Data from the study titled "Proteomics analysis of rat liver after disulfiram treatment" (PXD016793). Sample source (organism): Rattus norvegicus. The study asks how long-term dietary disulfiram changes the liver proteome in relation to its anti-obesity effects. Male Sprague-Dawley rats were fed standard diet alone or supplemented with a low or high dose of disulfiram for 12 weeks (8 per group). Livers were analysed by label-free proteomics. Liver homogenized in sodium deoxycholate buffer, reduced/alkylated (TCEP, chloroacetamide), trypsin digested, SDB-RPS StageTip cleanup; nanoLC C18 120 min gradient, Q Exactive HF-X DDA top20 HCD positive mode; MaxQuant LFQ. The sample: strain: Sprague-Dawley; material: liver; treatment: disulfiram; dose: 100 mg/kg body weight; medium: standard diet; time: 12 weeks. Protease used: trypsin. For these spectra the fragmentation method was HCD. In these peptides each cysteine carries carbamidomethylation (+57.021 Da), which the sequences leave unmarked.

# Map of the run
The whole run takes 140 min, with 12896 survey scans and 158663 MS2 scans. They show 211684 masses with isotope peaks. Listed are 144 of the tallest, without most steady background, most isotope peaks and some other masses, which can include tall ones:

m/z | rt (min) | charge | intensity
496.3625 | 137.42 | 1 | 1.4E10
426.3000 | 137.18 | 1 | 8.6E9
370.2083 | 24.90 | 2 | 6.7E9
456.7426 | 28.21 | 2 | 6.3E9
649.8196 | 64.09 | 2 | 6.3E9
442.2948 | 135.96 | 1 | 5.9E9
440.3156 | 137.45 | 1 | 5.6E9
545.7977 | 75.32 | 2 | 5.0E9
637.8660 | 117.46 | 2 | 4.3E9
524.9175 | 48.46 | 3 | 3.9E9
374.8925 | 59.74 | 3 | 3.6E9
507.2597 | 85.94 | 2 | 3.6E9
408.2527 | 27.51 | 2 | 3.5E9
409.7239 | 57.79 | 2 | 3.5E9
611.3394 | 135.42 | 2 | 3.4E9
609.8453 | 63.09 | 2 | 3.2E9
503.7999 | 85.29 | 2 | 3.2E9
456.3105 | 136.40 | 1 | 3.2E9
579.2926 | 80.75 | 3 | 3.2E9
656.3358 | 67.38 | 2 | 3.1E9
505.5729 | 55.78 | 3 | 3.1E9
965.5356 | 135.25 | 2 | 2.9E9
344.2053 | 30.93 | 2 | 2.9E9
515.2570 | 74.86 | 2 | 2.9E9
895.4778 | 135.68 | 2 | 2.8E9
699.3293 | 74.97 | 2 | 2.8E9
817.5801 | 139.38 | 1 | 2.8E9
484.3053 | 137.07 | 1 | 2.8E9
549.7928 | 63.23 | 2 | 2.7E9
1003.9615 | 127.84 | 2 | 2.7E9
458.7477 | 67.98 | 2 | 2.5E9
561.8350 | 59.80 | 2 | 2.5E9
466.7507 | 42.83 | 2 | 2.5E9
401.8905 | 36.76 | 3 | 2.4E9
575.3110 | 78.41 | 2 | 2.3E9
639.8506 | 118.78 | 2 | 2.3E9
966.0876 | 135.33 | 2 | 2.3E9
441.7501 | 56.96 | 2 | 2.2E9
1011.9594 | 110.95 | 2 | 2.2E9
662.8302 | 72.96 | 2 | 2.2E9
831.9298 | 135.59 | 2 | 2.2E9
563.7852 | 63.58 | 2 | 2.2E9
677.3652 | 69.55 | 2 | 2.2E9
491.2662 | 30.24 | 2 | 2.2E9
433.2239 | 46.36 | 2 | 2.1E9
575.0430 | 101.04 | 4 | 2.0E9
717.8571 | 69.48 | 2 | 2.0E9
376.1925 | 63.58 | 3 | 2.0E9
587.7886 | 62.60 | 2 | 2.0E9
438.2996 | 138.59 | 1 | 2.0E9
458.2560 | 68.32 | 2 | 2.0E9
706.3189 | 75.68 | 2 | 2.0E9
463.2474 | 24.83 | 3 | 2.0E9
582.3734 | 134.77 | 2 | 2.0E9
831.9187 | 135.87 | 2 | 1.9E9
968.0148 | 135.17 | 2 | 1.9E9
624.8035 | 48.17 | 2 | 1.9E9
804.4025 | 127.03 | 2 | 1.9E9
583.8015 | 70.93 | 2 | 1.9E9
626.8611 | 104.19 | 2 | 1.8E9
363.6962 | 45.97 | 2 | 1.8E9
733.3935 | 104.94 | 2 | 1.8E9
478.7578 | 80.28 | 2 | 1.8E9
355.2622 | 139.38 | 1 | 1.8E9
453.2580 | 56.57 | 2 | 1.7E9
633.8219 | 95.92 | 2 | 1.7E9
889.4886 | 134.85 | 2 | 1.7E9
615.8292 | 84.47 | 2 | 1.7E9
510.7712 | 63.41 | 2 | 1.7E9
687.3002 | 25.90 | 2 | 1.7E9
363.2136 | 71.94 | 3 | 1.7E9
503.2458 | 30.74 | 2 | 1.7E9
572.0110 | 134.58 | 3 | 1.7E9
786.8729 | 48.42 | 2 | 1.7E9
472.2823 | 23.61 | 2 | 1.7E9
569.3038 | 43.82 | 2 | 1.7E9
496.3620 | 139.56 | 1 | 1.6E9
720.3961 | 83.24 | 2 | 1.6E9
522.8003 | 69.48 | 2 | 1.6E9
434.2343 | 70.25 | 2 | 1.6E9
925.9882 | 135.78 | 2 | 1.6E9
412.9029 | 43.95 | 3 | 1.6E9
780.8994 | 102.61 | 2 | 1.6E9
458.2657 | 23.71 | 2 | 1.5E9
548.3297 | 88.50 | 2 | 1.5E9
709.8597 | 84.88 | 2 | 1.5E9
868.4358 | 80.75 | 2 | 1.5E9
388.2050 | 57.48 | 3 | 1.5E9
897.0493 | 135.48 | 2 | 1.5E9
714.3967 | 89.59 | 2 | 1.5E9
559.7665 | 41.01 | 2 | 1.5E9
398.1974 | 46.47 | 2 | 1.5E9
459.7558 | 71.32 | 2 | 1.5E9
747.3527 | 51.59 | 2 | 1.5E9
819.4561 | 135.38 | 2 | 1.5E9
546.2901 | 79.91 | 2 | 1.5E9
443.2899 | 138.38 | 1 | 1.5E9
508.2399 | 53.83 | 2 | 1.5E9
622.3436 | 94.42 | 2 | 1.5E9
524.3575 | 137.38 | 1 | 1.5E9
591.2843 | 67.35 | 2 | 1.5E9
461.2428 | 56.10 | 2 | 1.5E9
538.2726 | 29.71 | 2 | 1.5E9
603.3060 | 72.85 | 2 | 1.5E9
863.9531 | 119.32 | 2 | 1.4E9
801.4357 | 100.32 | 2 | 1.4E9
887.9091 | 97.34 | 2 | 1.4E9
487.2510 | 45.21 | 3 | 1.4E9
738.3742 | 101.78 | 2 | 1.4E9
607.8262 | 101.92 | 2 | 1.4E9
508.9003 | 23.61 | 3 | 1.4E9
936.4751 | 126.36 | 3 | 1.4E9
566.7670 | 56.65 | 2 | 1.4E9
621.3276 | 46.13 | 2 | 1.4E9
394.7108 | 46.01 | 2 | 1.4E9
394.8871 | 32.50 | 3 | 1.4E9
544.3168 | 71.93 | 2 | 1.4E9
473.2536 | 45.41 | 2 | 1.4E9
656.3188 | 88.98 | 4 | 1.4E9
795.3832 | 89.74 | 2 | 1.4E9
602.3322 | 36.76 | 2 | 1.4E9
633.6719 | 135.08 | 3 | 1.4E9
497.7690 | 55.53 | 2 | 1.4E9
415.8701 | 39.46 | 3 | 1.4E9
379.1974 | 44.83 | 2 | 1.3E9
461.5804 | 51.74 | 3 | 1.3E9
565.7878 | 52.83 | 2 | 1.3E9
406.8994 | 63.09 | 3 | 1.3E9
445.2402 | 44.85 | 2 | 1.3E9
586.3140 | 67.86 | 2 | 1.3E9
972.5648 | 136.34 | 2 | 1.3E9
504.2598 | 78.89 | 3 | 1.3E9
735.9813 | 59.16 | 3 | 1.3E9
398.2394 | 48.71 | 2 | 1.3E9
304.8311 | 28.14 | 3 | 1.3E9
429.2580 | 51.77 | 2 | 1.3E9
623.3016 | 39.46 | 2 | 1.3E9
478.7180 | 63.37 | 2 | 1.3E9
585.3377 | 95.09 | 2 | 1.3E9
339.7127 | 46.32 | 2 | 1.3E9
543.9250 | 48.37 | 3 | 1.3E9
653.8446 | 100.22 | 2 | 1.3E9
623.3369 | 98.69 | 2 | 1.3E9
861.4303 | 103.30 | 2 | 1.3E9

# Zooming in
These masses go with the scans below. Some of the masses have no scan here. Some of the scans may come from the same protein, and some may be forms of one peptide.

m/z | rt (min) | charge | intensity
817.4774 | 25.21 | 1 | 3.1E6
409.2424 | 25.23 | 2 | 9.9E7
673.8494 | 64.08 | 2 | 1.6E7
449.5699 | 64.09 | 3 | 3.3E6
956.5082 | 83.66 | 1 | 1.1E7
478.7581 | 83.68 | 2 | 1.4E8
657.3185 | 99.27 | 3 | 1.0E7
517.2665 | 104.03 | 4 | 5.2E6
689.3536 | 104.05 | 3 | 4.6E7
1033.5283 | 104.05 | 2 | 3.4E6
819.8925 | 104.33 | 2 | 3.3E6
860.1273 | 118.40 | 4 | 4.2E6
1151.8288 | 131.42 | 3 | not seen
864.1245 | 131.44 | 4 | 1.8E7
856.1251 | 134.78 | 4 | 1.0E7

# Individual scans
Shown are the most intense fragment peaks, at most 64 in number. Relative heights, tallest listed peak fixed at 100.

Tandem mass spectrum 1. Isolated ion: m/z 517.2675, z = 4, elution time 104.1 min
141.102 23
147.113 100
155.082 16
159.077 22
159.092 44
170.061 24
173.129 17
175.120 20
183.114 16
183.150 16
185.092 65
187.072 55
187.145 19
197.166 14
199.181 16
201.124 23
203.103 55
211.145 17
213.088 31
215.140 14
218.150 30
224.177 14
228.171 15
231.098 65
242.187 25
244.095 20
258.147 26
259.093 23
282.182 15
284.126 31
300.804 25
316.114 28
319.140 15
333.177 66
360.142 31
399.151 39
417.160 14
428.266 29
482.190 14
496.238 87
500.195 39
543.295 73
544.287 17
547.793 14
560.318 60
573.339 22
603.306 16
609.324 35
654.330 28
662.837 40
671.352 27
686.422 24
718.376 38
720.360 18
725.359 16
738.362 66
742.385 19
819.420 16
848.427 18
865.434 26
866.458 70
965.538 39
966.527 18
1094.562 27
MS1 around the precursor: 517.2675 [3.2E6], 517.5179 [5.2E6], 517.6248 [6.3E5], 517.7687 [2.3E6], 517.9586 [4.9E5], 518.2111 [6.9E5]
Peptide matches:
- KLWDQATEEVKEIYGEK [0.99]
What each peak is: y1+ = 147.113, y4+ = 496.238, b4+ = 543.295, y7+ = 866.458, y3+ = 333.177, y6+ = 738.362, int TE = 231.098, int TE-CO = 203.103, int GE = 187.072, immonium W = 159.092, y11++ = 662.837, y8+ = 965.538, y5+ = 609.324, int TE-H2O = 213.088, int TEE = 360.142, b3+ = 428.266, b5-NH3+ = 654.330, y9+ = 1094.562, b5+ = 671.352, y2-H2O+ = 258.147, b2+ = 242.187, int EE = 259.093, int GE-CO = 159.077, int DQ = 244.095, b6+ = 742.385, y6-H2O+ = 720.360, y10-H2O++ = 603.306, b6-NH3+ = 725.359, int VK = 228.171, b2-H2O+ = 224.177, y9++ = 547.793

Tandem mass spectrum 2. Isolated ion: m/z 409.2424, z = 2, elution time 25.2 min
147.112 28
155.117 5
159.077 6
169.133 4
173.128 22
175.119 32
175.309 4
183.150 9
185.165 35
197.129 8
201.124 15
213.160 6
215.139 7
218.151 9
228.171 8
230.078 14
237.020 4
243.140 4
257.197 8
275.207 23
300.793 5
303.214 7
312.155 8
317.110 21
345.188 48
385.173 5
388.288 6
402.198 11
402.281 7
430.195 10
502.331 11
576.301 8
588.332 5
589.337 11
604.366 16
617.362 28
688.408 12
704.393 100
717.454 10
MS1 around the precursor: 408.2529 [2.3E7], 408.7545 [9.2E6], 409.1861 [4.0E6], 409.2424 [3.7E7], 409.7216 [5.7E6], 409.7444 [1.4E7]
Peptide matches:
- LSDNLKK [0.99]
What each peak is: y6+ = 704.393, y1+ = 147.112, y5+ = 617.362, y2+ = 275.207, a2+ = 173.128, int SDN = 317.110, b2+ = 201.124, int DN = 230.078, y4+ = 502.331, a4+ = 402.198, b4+ = 430.195, y2-H2O+ = 257.197, y3+ = 388.288

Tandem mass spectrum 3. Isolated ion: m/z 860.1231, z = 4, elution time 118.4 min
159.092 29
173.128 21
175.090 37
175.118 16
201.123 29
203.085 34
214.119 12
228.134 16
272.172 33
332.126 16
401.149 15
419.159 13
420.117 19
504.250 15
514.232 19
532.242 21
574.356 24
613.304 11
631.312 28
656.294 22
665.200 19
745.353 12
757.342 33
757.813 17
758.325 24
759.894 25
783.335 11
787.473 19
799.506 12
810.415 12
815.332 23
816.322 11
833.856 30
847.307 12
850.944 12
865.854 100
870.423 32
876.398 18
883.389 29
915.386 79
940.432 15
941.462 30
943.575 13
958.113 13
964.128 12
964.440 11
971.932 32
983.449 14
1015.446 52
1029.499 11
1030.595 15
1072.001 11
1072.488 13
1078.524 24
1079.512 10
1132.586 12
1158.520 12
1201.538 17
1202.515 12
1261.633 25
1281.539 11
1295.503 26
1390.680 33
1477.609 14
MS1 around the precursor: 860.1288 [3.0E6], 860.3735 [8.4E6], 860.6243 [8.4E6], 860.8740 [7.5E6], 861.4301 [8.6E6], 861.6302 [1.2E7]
Peptide matches:
- AMESLVNMCSGDLSLVTDCM[+15.9949]EHALTSCHPR [0.99]
What each peak is: y14++ = 865.854, y15++ = 915.386, y17++ = 1015.446, a2+ = 175.090, b2+ = 203.085, y6+ = 757.342, y2+ = 272.172, y16++ = 971.932, y7+ = 870.423, y14-CH4SO++ = 833.856, y8+ = 941.462, int SL = 201.123, y15-CH4SO++ = 883.389, b6+ = 631.312, b12+ = 1295.503, y9+ = 1078.524, y13++ = 815.332, y5+ = 656.294, b5+ = 532.242, int SL-CO = 173.128, b5-H2O+ = 514.232, int CSGD = 420.117, b8+ = 876.398, y21++ = 1201.538, y12++ = 757.813, b3+ = 332.126, y1+ = 175.118, b4-H2O+ = 401.149, a5+ = 504.250, y17-CH4SO++ = 983.449, b14-H2O+ = 1477.609, b4+ = 419.159, int VN = 214.119, b7+ = 745.353, y13-CH4SO++ = 783.335, b6-H2O+ = 613.304, y18++ = 1072.001, y22++ = 1281.539

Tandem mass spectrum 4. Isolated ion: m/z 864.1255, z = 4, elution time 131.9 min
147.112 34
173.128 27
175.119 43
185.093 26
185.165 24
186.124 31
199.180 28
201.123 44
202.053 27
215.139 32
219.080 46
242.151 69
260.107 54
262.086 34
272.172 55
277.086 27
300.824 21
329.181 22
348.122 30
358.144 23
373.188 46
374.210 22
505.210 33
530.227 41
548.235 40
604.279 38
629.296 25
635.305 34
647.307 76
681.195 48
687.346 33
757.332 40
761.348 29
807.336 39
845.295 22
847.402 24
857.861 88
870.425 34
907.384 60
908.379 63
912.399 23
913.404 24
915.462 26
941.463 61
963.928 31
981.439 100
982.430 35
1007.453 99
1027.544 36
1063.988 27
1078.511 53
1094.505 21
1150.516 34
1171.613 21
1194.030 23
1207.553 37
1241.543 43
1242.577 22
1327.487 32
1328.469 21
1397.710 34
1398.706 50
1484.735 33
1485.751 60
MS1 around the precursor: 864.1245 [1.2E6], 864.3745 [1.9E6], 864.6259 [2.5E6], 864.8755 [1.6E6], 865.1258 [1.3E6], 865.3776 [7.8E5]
Against scan 3, the neutral mass is about 16.01 Da heavier. The peaks in common include that scan's y1+, y2+, y6+, y7+, y8+ and y9+. Shifted by that mass: scan 3's b6+ to 647.307, b7+ to 761.348.
Peptide matches:
- AM[+15.9949]ESLVNM[+15.9949]CSGDLSLVTDCMEHALTSCHPR [0.99]
What each peak is: y17++ = 1007.453, y14++ = 857.861, b6+ = 647.307, b8+ = 908.379, y8+ = 941.463, y15++ = 907.384, y2+ = 272.172, y9+ = 1078.511, b2+ = 219.080, int SL = 201.123, y1+ = 175.119, b5-H2O+ = 530.227, b5+ = 548.235, y6+ = 757.332, y13++ = 807.336, y10++ = 604.279, y10+ = 1207.553, y7+ = 870.425, int NM[+15.9949] = 262.086, int LT = 215.139, b12+ = 1327.487, y16++ = 963.928, b3+ = 348.122, b7+ = 761.348, y18++ = 1063.988, int SL-CO = 173.128, int M[+15.9949]E = 277.086, b6-H2O+ = 629.296

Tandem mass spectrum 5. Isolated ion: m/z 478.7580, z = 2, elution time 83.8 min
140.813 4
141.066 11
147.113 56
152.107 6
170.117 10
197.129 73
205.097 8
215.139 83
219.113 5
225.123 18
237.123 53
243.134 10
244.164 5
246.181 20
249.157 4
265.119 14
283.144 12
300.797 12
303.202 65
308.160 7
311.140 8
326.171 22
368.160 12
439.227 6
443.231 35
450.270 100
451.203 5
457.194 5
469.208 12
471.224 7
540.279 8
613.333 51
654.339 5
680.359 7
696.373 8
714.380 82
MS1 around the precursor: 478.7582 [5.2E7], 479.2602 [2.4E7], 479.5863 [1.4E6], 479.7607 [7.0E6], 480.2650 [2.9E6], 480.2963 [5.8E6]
Peptide matches:
- ELTYFGVK [0.99]
What each peak is: y4+ = 450.270, a2+ = 215.139, y6+ = 714.380, y3+ = 303.202, y1+ = 147.113, int TY-CO = 237.123, y5+ = 613.333, b3-H2O+ = 326.171, y2+ = 246.181, b2-H2O+ = 225.123, int TY = 265.119, int TYFG = 469.208, int YFG = 368.160, int YF-CO = 283.144, b2+ = 243.134, int YF = 311.140, y6-H2O+ = 696.373, int FG = 205.097

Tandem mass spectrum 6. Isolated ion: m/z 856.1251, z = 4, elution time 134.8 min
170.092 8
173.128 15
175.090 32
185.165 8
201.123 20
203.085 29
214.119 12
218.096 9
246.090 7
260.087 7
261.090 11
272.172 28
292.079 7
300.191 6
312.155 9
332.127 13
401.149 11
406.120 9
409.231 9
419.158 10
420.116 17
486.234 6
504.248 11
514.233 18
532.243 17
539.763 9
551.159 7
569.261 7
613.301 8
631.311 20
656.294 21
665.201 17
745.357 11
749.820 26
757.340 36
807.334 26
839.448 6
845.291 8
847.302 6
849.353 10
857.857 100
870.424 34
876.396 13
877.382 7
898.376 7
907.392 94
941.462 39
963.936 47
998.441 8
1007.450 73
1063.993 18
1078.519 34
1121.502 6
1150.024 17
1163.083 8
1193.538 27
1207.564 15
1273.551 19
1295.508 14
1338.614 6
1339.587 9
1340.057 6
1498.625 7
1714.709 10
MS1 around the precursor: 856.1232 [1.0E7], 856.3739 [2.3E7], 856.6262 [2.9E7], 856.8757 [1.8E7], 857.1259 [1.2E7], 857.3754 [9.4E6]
Against scan 3, the neutral mass is about 15.99 Da lighter. The peaks in common include scan 3's b8+, b12+, y2+, y5+, y6+, y7+, y8+ and y9+. Moved by the same mass, divided by the ion's charge: that scan's y12++ to 749.820, y13++ to 807.334, y14++ to 857.857, y15++ to 907.392, y16++ to 963.936.
Peptide matches:
- AMESLVNMCSGDLSLVTDCMEHALTSCHPR [0.99]
What each peak is: y14++ = 857.857, y15++ = 907.392, y17++ = 1007.450, y16++ = 963.936, y8+ = 941.462, y6+ = 757.340, y7+ = 870.424, y9+ = 1078.519, a2+ = 175.090, b2+ = 203.085, y2+ = 272.172, y21++ = 1193.538, y13++ = 807.334, y12++ = 749.820, y5+ = 656.294, int SL = 201.123, b6+ = 631.311, y22++ = 1273.551, y18++ = 1063.993, b5-H2O+ = 514.233, b5+ = 532.243, int CSGD = 420.116, y20++ = 1150.024, int SL-CO = 173.128, y10+ = 1207.564, b12+ = 1295.508, b8+ = 876.396, b3+ = 332.127, int VN = 214.119, b4-H2O+ = 401.149, a5+ = 504.248, int ME = 261.090, b7+ = 745.357, y14+ = 1714.709, b4+ = 419.158, int NMC = 406.120, int NM-CO = 218.096, y3+ = 409.231, y9++ = 539.763, b6-H2O+ = 613.301, y17-H2O++ = 998.441, int NM = 246.090, int MC = 292.079, int SGD = 260.087, y12+ = 1498.625, y4+ = 569.261, y19++ = 1121.502, y11+ = 1338.614, int SLV = 300.191

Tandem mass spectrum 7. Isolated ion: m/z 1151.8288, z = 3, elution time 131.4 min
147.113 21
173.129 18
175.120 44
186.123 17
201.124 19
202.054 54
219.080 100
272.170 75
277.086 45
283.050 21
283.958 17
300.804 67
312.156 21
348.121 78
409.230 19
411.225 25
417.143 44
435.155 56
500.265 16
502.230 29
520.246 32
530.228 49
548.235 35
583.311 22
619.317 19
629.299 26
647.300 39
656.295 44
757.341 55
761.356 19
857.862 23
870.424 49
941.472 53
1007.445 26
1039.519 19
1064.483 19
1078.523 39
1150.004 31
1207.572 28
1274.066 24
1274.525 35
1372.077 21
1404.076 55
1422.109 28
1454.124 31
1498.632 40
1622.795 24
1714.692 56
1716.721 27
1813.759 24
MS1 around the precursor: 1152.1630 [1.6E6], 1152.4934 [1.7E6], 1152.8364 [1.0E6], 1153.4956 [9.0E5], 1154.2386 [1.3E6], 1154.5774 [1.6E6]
The same neutral mass as scan 4, at another charge and at about the same time. Shared peaks include scan 4's y2+, y6+, y7+, y8+, y9+, y10+, y14++ and y17++.
Peptide matches:
- AM[+15.9949]ESLVNM[+15.9949]CSGDLSLVTDCMEHALTSCHPR [0.99]
What each peak is: b2+ = 219.080, b3+ = 348.121, y2+ = 272.170, y14+ = 1714.692, b4+ = 435.155, y24++ = 1404.076, y6+ = 757.341, y8+ = 941.472, b5-H2O+ = 530.228, y7+ = 870.424, int M[+15.9949]E = 277.086, y5+ = 656.295, b4-H2O+ = 417.143, y1+ = 175.120, y12+ = 1498.632, y9+ = 1078.523, b6+ = 647.300, b5+ = 548.235, a5+ = 520.246, y20++ = 1150.004, y10+ = 1207.572, b6-H2O+ = 629.299, y17++ = 1007.445, y15+ = 1813.759, y14++ = 857.862, b6-CH4SO+ = 583.311, int SL = 201.124, b7+ = 761.356, y3+ = 409.230, int SL-CO = 173.129

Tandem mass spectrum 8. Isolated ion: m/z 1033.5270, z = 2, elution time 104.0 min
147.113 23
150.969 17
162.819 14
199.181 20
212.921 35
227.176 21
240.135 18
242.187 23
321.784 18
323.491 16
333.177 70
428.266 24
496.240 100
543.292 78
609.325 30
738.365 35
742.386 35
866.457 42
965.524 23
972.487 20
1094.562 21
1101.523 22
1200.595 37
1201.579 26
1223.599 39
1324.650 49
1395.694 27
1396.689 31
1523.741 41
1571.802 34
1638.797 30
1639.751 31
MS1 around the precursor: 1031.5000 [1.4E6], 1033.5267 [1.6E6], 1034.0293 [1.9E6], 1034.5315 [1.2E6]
Same neutral mass as scan 1, in a different charge state and at about the same time. Recurring here: that scan's y1+, y3+, y4+, y5+, y6+, y7+, y8+ and y9+.
Peptide matches:
- KLWDQATEEVKEIYGEK [0.99]
What each peak is: y4+ = 496.240, b4+ = 543.292, y3+ = 333.177, y11+ = 1324.650, y7+ = 866.457, y13+ = 1523.741, y10+ = 1223.599, b10+ = 1200.595, y6+ = 738.365, b6+ = 742.386, y12+ isotope = 1396.689, y14+ = 1638.797, y5+ = 609.325, y12+ = 1395.694, b3+ = 428.266, y1+ = 147.113, b2+ = 242.187, y8+ = 965.524, b9+ = 1101.523, y9+ = 1094.562, b8+ = 972.487

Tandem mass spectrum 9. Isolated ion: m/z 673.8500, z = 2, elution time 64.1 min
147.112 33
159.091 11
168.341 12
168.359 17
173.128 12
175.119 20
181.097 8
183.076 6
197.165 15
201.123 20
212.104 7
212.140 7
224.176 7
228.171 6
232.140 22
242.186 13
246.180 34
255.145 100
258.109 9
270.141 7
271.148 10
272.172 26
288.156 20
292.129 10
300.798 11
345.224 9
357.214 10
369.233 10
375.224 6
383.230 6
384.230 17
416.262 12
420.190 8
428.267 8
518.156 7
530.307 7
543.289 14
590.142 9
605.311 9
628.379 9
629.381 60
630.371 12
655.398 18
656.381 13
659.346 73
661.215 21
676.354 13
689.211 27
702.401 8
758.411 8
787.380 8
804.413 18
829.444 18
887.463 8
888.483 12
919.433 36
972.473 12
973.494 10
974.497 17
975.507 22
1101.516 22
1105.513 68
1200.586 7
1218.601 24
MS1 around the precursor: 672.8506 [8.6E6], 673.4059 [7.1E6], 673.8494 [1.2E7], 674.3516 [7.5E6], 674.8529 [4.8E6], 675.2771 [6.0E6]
Against scan 8, the neutral mass is about 719.35 Da lighter. Shared peaks include scan 8's b2+, b3+, b4+, b8+, b9+, b10+ and y1+. Moved by the same mass: scan 8's y12+ to 676.354 (y6+ here), y14+ to 919.433 (y8+ here).
Peptide matches:
- KLWDQATEEVK [0.99]
What each peak is: y9+ = 1105.513, y8+ = 919.433, y2+ = 246.180, y1+ = 147.112, y10+ = 1218.601, b9+ = 1101.516, y7+ = 804.413, b4+ = 543.289, b2+ = 242.186, y6+ = 676.354, b8+ = 972.473, immonium W = 159.091, y3-H2O+ = 357.214, y5+ = 605.311, b3+ = 428.267, y7-NH3+ = 787.380, b2-H2O+ = 224.176, b10+ = 1200.586, y2-H2O+ = 228.171, y3+ = 375.224

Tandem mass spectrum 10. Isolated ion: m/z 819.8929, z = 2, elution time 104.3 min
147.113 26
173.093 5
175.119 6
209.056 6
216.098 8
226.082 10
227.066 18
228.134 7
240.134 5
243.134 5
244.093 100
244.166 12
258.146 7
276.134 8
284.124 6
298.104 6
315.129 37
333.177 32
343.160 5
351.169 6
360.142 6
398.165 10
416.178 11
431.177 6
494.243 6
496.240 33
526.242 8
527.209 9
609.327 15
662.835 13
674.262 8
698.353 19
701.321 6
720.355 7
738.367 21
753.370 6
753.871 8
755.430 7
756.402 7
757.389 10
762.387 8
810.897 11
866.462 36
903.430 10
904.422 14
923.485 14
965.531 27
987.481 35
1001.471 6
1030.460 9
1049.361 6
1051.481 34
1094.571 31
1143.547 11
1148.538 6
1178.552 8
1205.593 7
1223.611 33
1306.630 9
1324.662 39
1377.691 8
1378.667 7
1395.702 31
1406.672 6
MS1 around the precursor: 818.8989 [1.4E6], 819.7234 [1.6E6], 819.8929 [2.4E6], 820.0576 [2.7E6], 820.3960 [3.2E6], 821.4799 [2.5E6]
Against scan 8, this peptide measures about 427.27 Da lighter. Recurring here: that scan's y5+, y6+, y7+, y8+, y9+, y10+, y11+ and y12+. Moved by the same mass: scan 8's b9+ to 674.262 (b6+ here).
Peptide matches:
- DQATEEVKEIYGEK [0.99]
What each peak is: b2+ = 244.093, y11+ = 1324.662, b3+ = 315.129, y7+ = 866.462, y4+ = 496.240, y10+ = 1223.611, y3+ = 333.177, y12+ = 1395.702, y9+ = 1094.571, y8+ = 965.531, y1+ = 147.113, y6+ = 738.367, y12++ = 698.353, b2-NH3+ = 227.066, y5+ = 609.327, y11++ = 662.835, b10+ = 1143.547, precursor-H2O++ = 810.897, b4+ = 416.178, b4-H2O+ = 398.165, b2-H2O+ = 226.082, b9+ = 1030.460, b5-H2O+ = 527.209, a2+ = 216.098, y13++ = 762.387, y12-H2O+ = 1377.691, b6+ = 674.262, y13-NH3++ = 753.871, y6-H2O+ = 720.355, y2-H2O+ = 258.146, y12-NH3+ = 1378.667, int ATEE = 431.177, int TEE = 360.142, b3-NH3+ = 298.104, int EI = 243.134, int AT = 173.093

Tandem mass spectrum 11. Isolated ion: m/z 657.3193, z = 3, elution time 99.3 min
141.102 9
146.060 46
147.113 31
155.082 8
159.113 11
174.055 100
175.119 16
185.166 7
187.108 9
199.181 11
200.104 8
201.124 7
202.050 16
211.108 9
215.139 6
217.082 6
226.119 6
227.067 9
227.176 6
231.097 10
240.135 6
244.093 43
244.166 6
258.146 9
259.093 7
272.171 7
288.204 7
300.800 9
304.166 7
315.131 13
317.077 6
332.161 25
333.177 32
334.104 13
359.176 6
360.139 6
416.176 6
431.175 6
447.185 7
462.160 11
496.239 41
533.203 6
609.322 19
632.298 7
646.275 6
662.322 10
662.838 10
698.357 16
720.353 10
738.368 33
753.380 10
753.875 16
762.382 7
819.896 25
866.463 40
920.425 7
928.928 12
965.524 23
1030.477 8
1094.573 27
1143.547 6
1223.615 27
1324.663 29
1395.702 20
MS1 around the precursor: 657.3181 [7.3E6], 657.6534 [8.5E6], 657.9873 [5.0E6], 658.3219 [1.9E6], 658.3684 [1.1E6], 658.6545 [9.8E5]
Relative to scan 8, the neutral mass is about 96.10 Da lighter. Recurring here: scan 8's y5+, y6+, y7+, y8+, y9+, y10+, y11+ and y12+. Shifted by that mass: that scan's b3+ to 332.161 (b2+ here), b4+ to 447.185 (b3+ here), b6+ to 646.275 (b5+ here).
Peptide matches:
- LW[+31.9898]DQATEEVKEIYGEK [0.90]
What each peak is: int DQ = 244.093, y4+ = 496.239, y7+ = 866.463, y6+ = 738.368, y3+ = 333.177, y1+ = 147.113, y11+ = 1324.663, y9+ = 1094.573, y10+ = 1223.615, b2+ = 332.161, y14++ = 819.896, y8+ = 965.524, y12+ = 1395.702, y5+ = 609.322, y13-NH3++ = 753.875, y12++ = 698.357, int W[+31.9898]D = 334.104, int DQA = 315.131, y15++ = 928.928, int W[+31.9898]DQ = 462.160, int TE = 231.097, y11++ = 662.838, y6-H2O+ = 720.353, y13-H2O++ = 753.380, y2-H2O+ = 258.146, int QA = 200.104, y15-NH3++ = 920.425, b3+ = 447.185, int EE = 259.093, y13++ = 762.382, a2+ = 304.166, int W[+31.9898]DQA = 533.203, int ATEE = 431.175, int TEE = 360.139, b5+ = 646.275, int DQAT = 416.176

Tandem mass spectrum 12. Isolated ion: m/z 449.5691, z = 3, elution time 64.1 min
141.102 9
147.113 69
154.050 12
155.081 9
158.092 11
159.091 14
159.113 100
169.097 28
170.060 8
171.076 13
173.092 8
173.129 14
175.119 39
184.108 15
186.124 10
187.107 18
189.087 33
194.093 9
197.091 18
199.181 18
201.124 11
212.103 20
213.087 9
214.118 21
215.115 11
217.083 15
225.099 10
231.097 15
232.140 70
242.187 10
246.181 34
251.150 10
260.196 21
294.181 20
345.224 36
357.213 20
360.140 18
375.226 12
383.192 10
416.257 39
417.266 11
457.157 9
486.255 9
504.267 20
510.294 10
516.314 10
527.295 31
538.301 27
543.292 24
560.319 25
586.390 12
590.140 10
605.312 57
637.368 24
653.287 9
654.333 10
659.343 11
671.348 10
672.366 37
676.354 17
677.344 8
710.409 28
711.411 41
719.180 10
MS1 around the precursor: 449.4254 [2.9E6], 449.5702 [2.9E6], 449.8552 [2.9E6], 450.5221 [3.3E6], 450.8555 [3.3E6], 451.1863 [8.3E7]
Same neutral mass as scan 9, at another charge and at about the same time. Shared peaks include that scan's b2+, b4+, y1+, y2+, y3+, y5+ and y6+.
Peptide matches:
- KLWDQATEEVK [0.99]
What each peak is: y1+ = 147.113, y5+ = 605.312, y2+ = 246.181, b4+ = 543.292, y3-H2O+ = 357.213, y4+ = 504.267, int TEE = 360.140, y6+ = 676.354, immonium W = 159.091, y3+ = 375.226, b5+ = 671.348, b2+ = 242.187, y4-H2O+ = 486.255

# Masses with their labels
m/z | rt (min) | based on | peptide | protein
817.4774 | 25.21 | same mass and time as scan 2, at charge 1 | LSDNLKK | Rdh7
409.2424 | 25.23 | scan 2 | LSDNLKK | Rdh7
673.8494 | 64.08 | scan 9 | KLWDQATEEVK | Rdh7
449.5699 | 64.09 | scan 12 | KLWDQATEEVK | Rdh7
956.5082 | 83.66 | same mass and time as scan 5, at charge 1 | ELTYFGVK | Rdh7
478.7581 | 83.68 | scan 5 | ELTYFGVK | Rdh7
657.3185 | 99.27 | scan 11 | LW[+31.9898]DQATEEVKEIYGEK | Rdh7
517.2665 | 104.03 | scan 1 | KLWDQATEEVKEIYGEK | Rdh7
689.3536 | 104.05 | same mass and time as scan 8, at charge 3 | KLWDQATEEVKEIYGEK | Rdh7
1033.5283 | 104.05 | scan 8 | KLWDQATEEVKEIYGEK | Rdh7
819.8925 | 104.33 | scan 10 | DQATEEVKEIYGEK | Rdh7
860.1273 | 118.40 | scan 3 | AMESLVNMCSGDLSLVTDCM[+15.9949]EHALTSCHPR | Rdh7
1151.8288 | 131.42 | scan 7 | AM[+15.9949]ESLVNM[+15.9949]CSGDLSLVTDCMEHALTSCHPR | Rdh7
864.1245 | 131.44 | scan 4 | AM[+15.9949]ESLVNM[+15.9949]CSGDLSLVTDCMEHALTSCHPR | Rdh7
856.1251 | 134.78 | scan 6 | AMESLVNMCSGDLSLVTDCMEHALTSCHPR | Rdh7

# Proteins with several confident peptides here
- Scans 1, 2, 3, 4, 5, 6, 7, 8, 9, 10, 11 and 12: 7 peptides of Retinol dehydrogenase 7 (Rdh7, P55006). These scans cover residues 193-200, 219-241 and 249-278 of its 317 residues.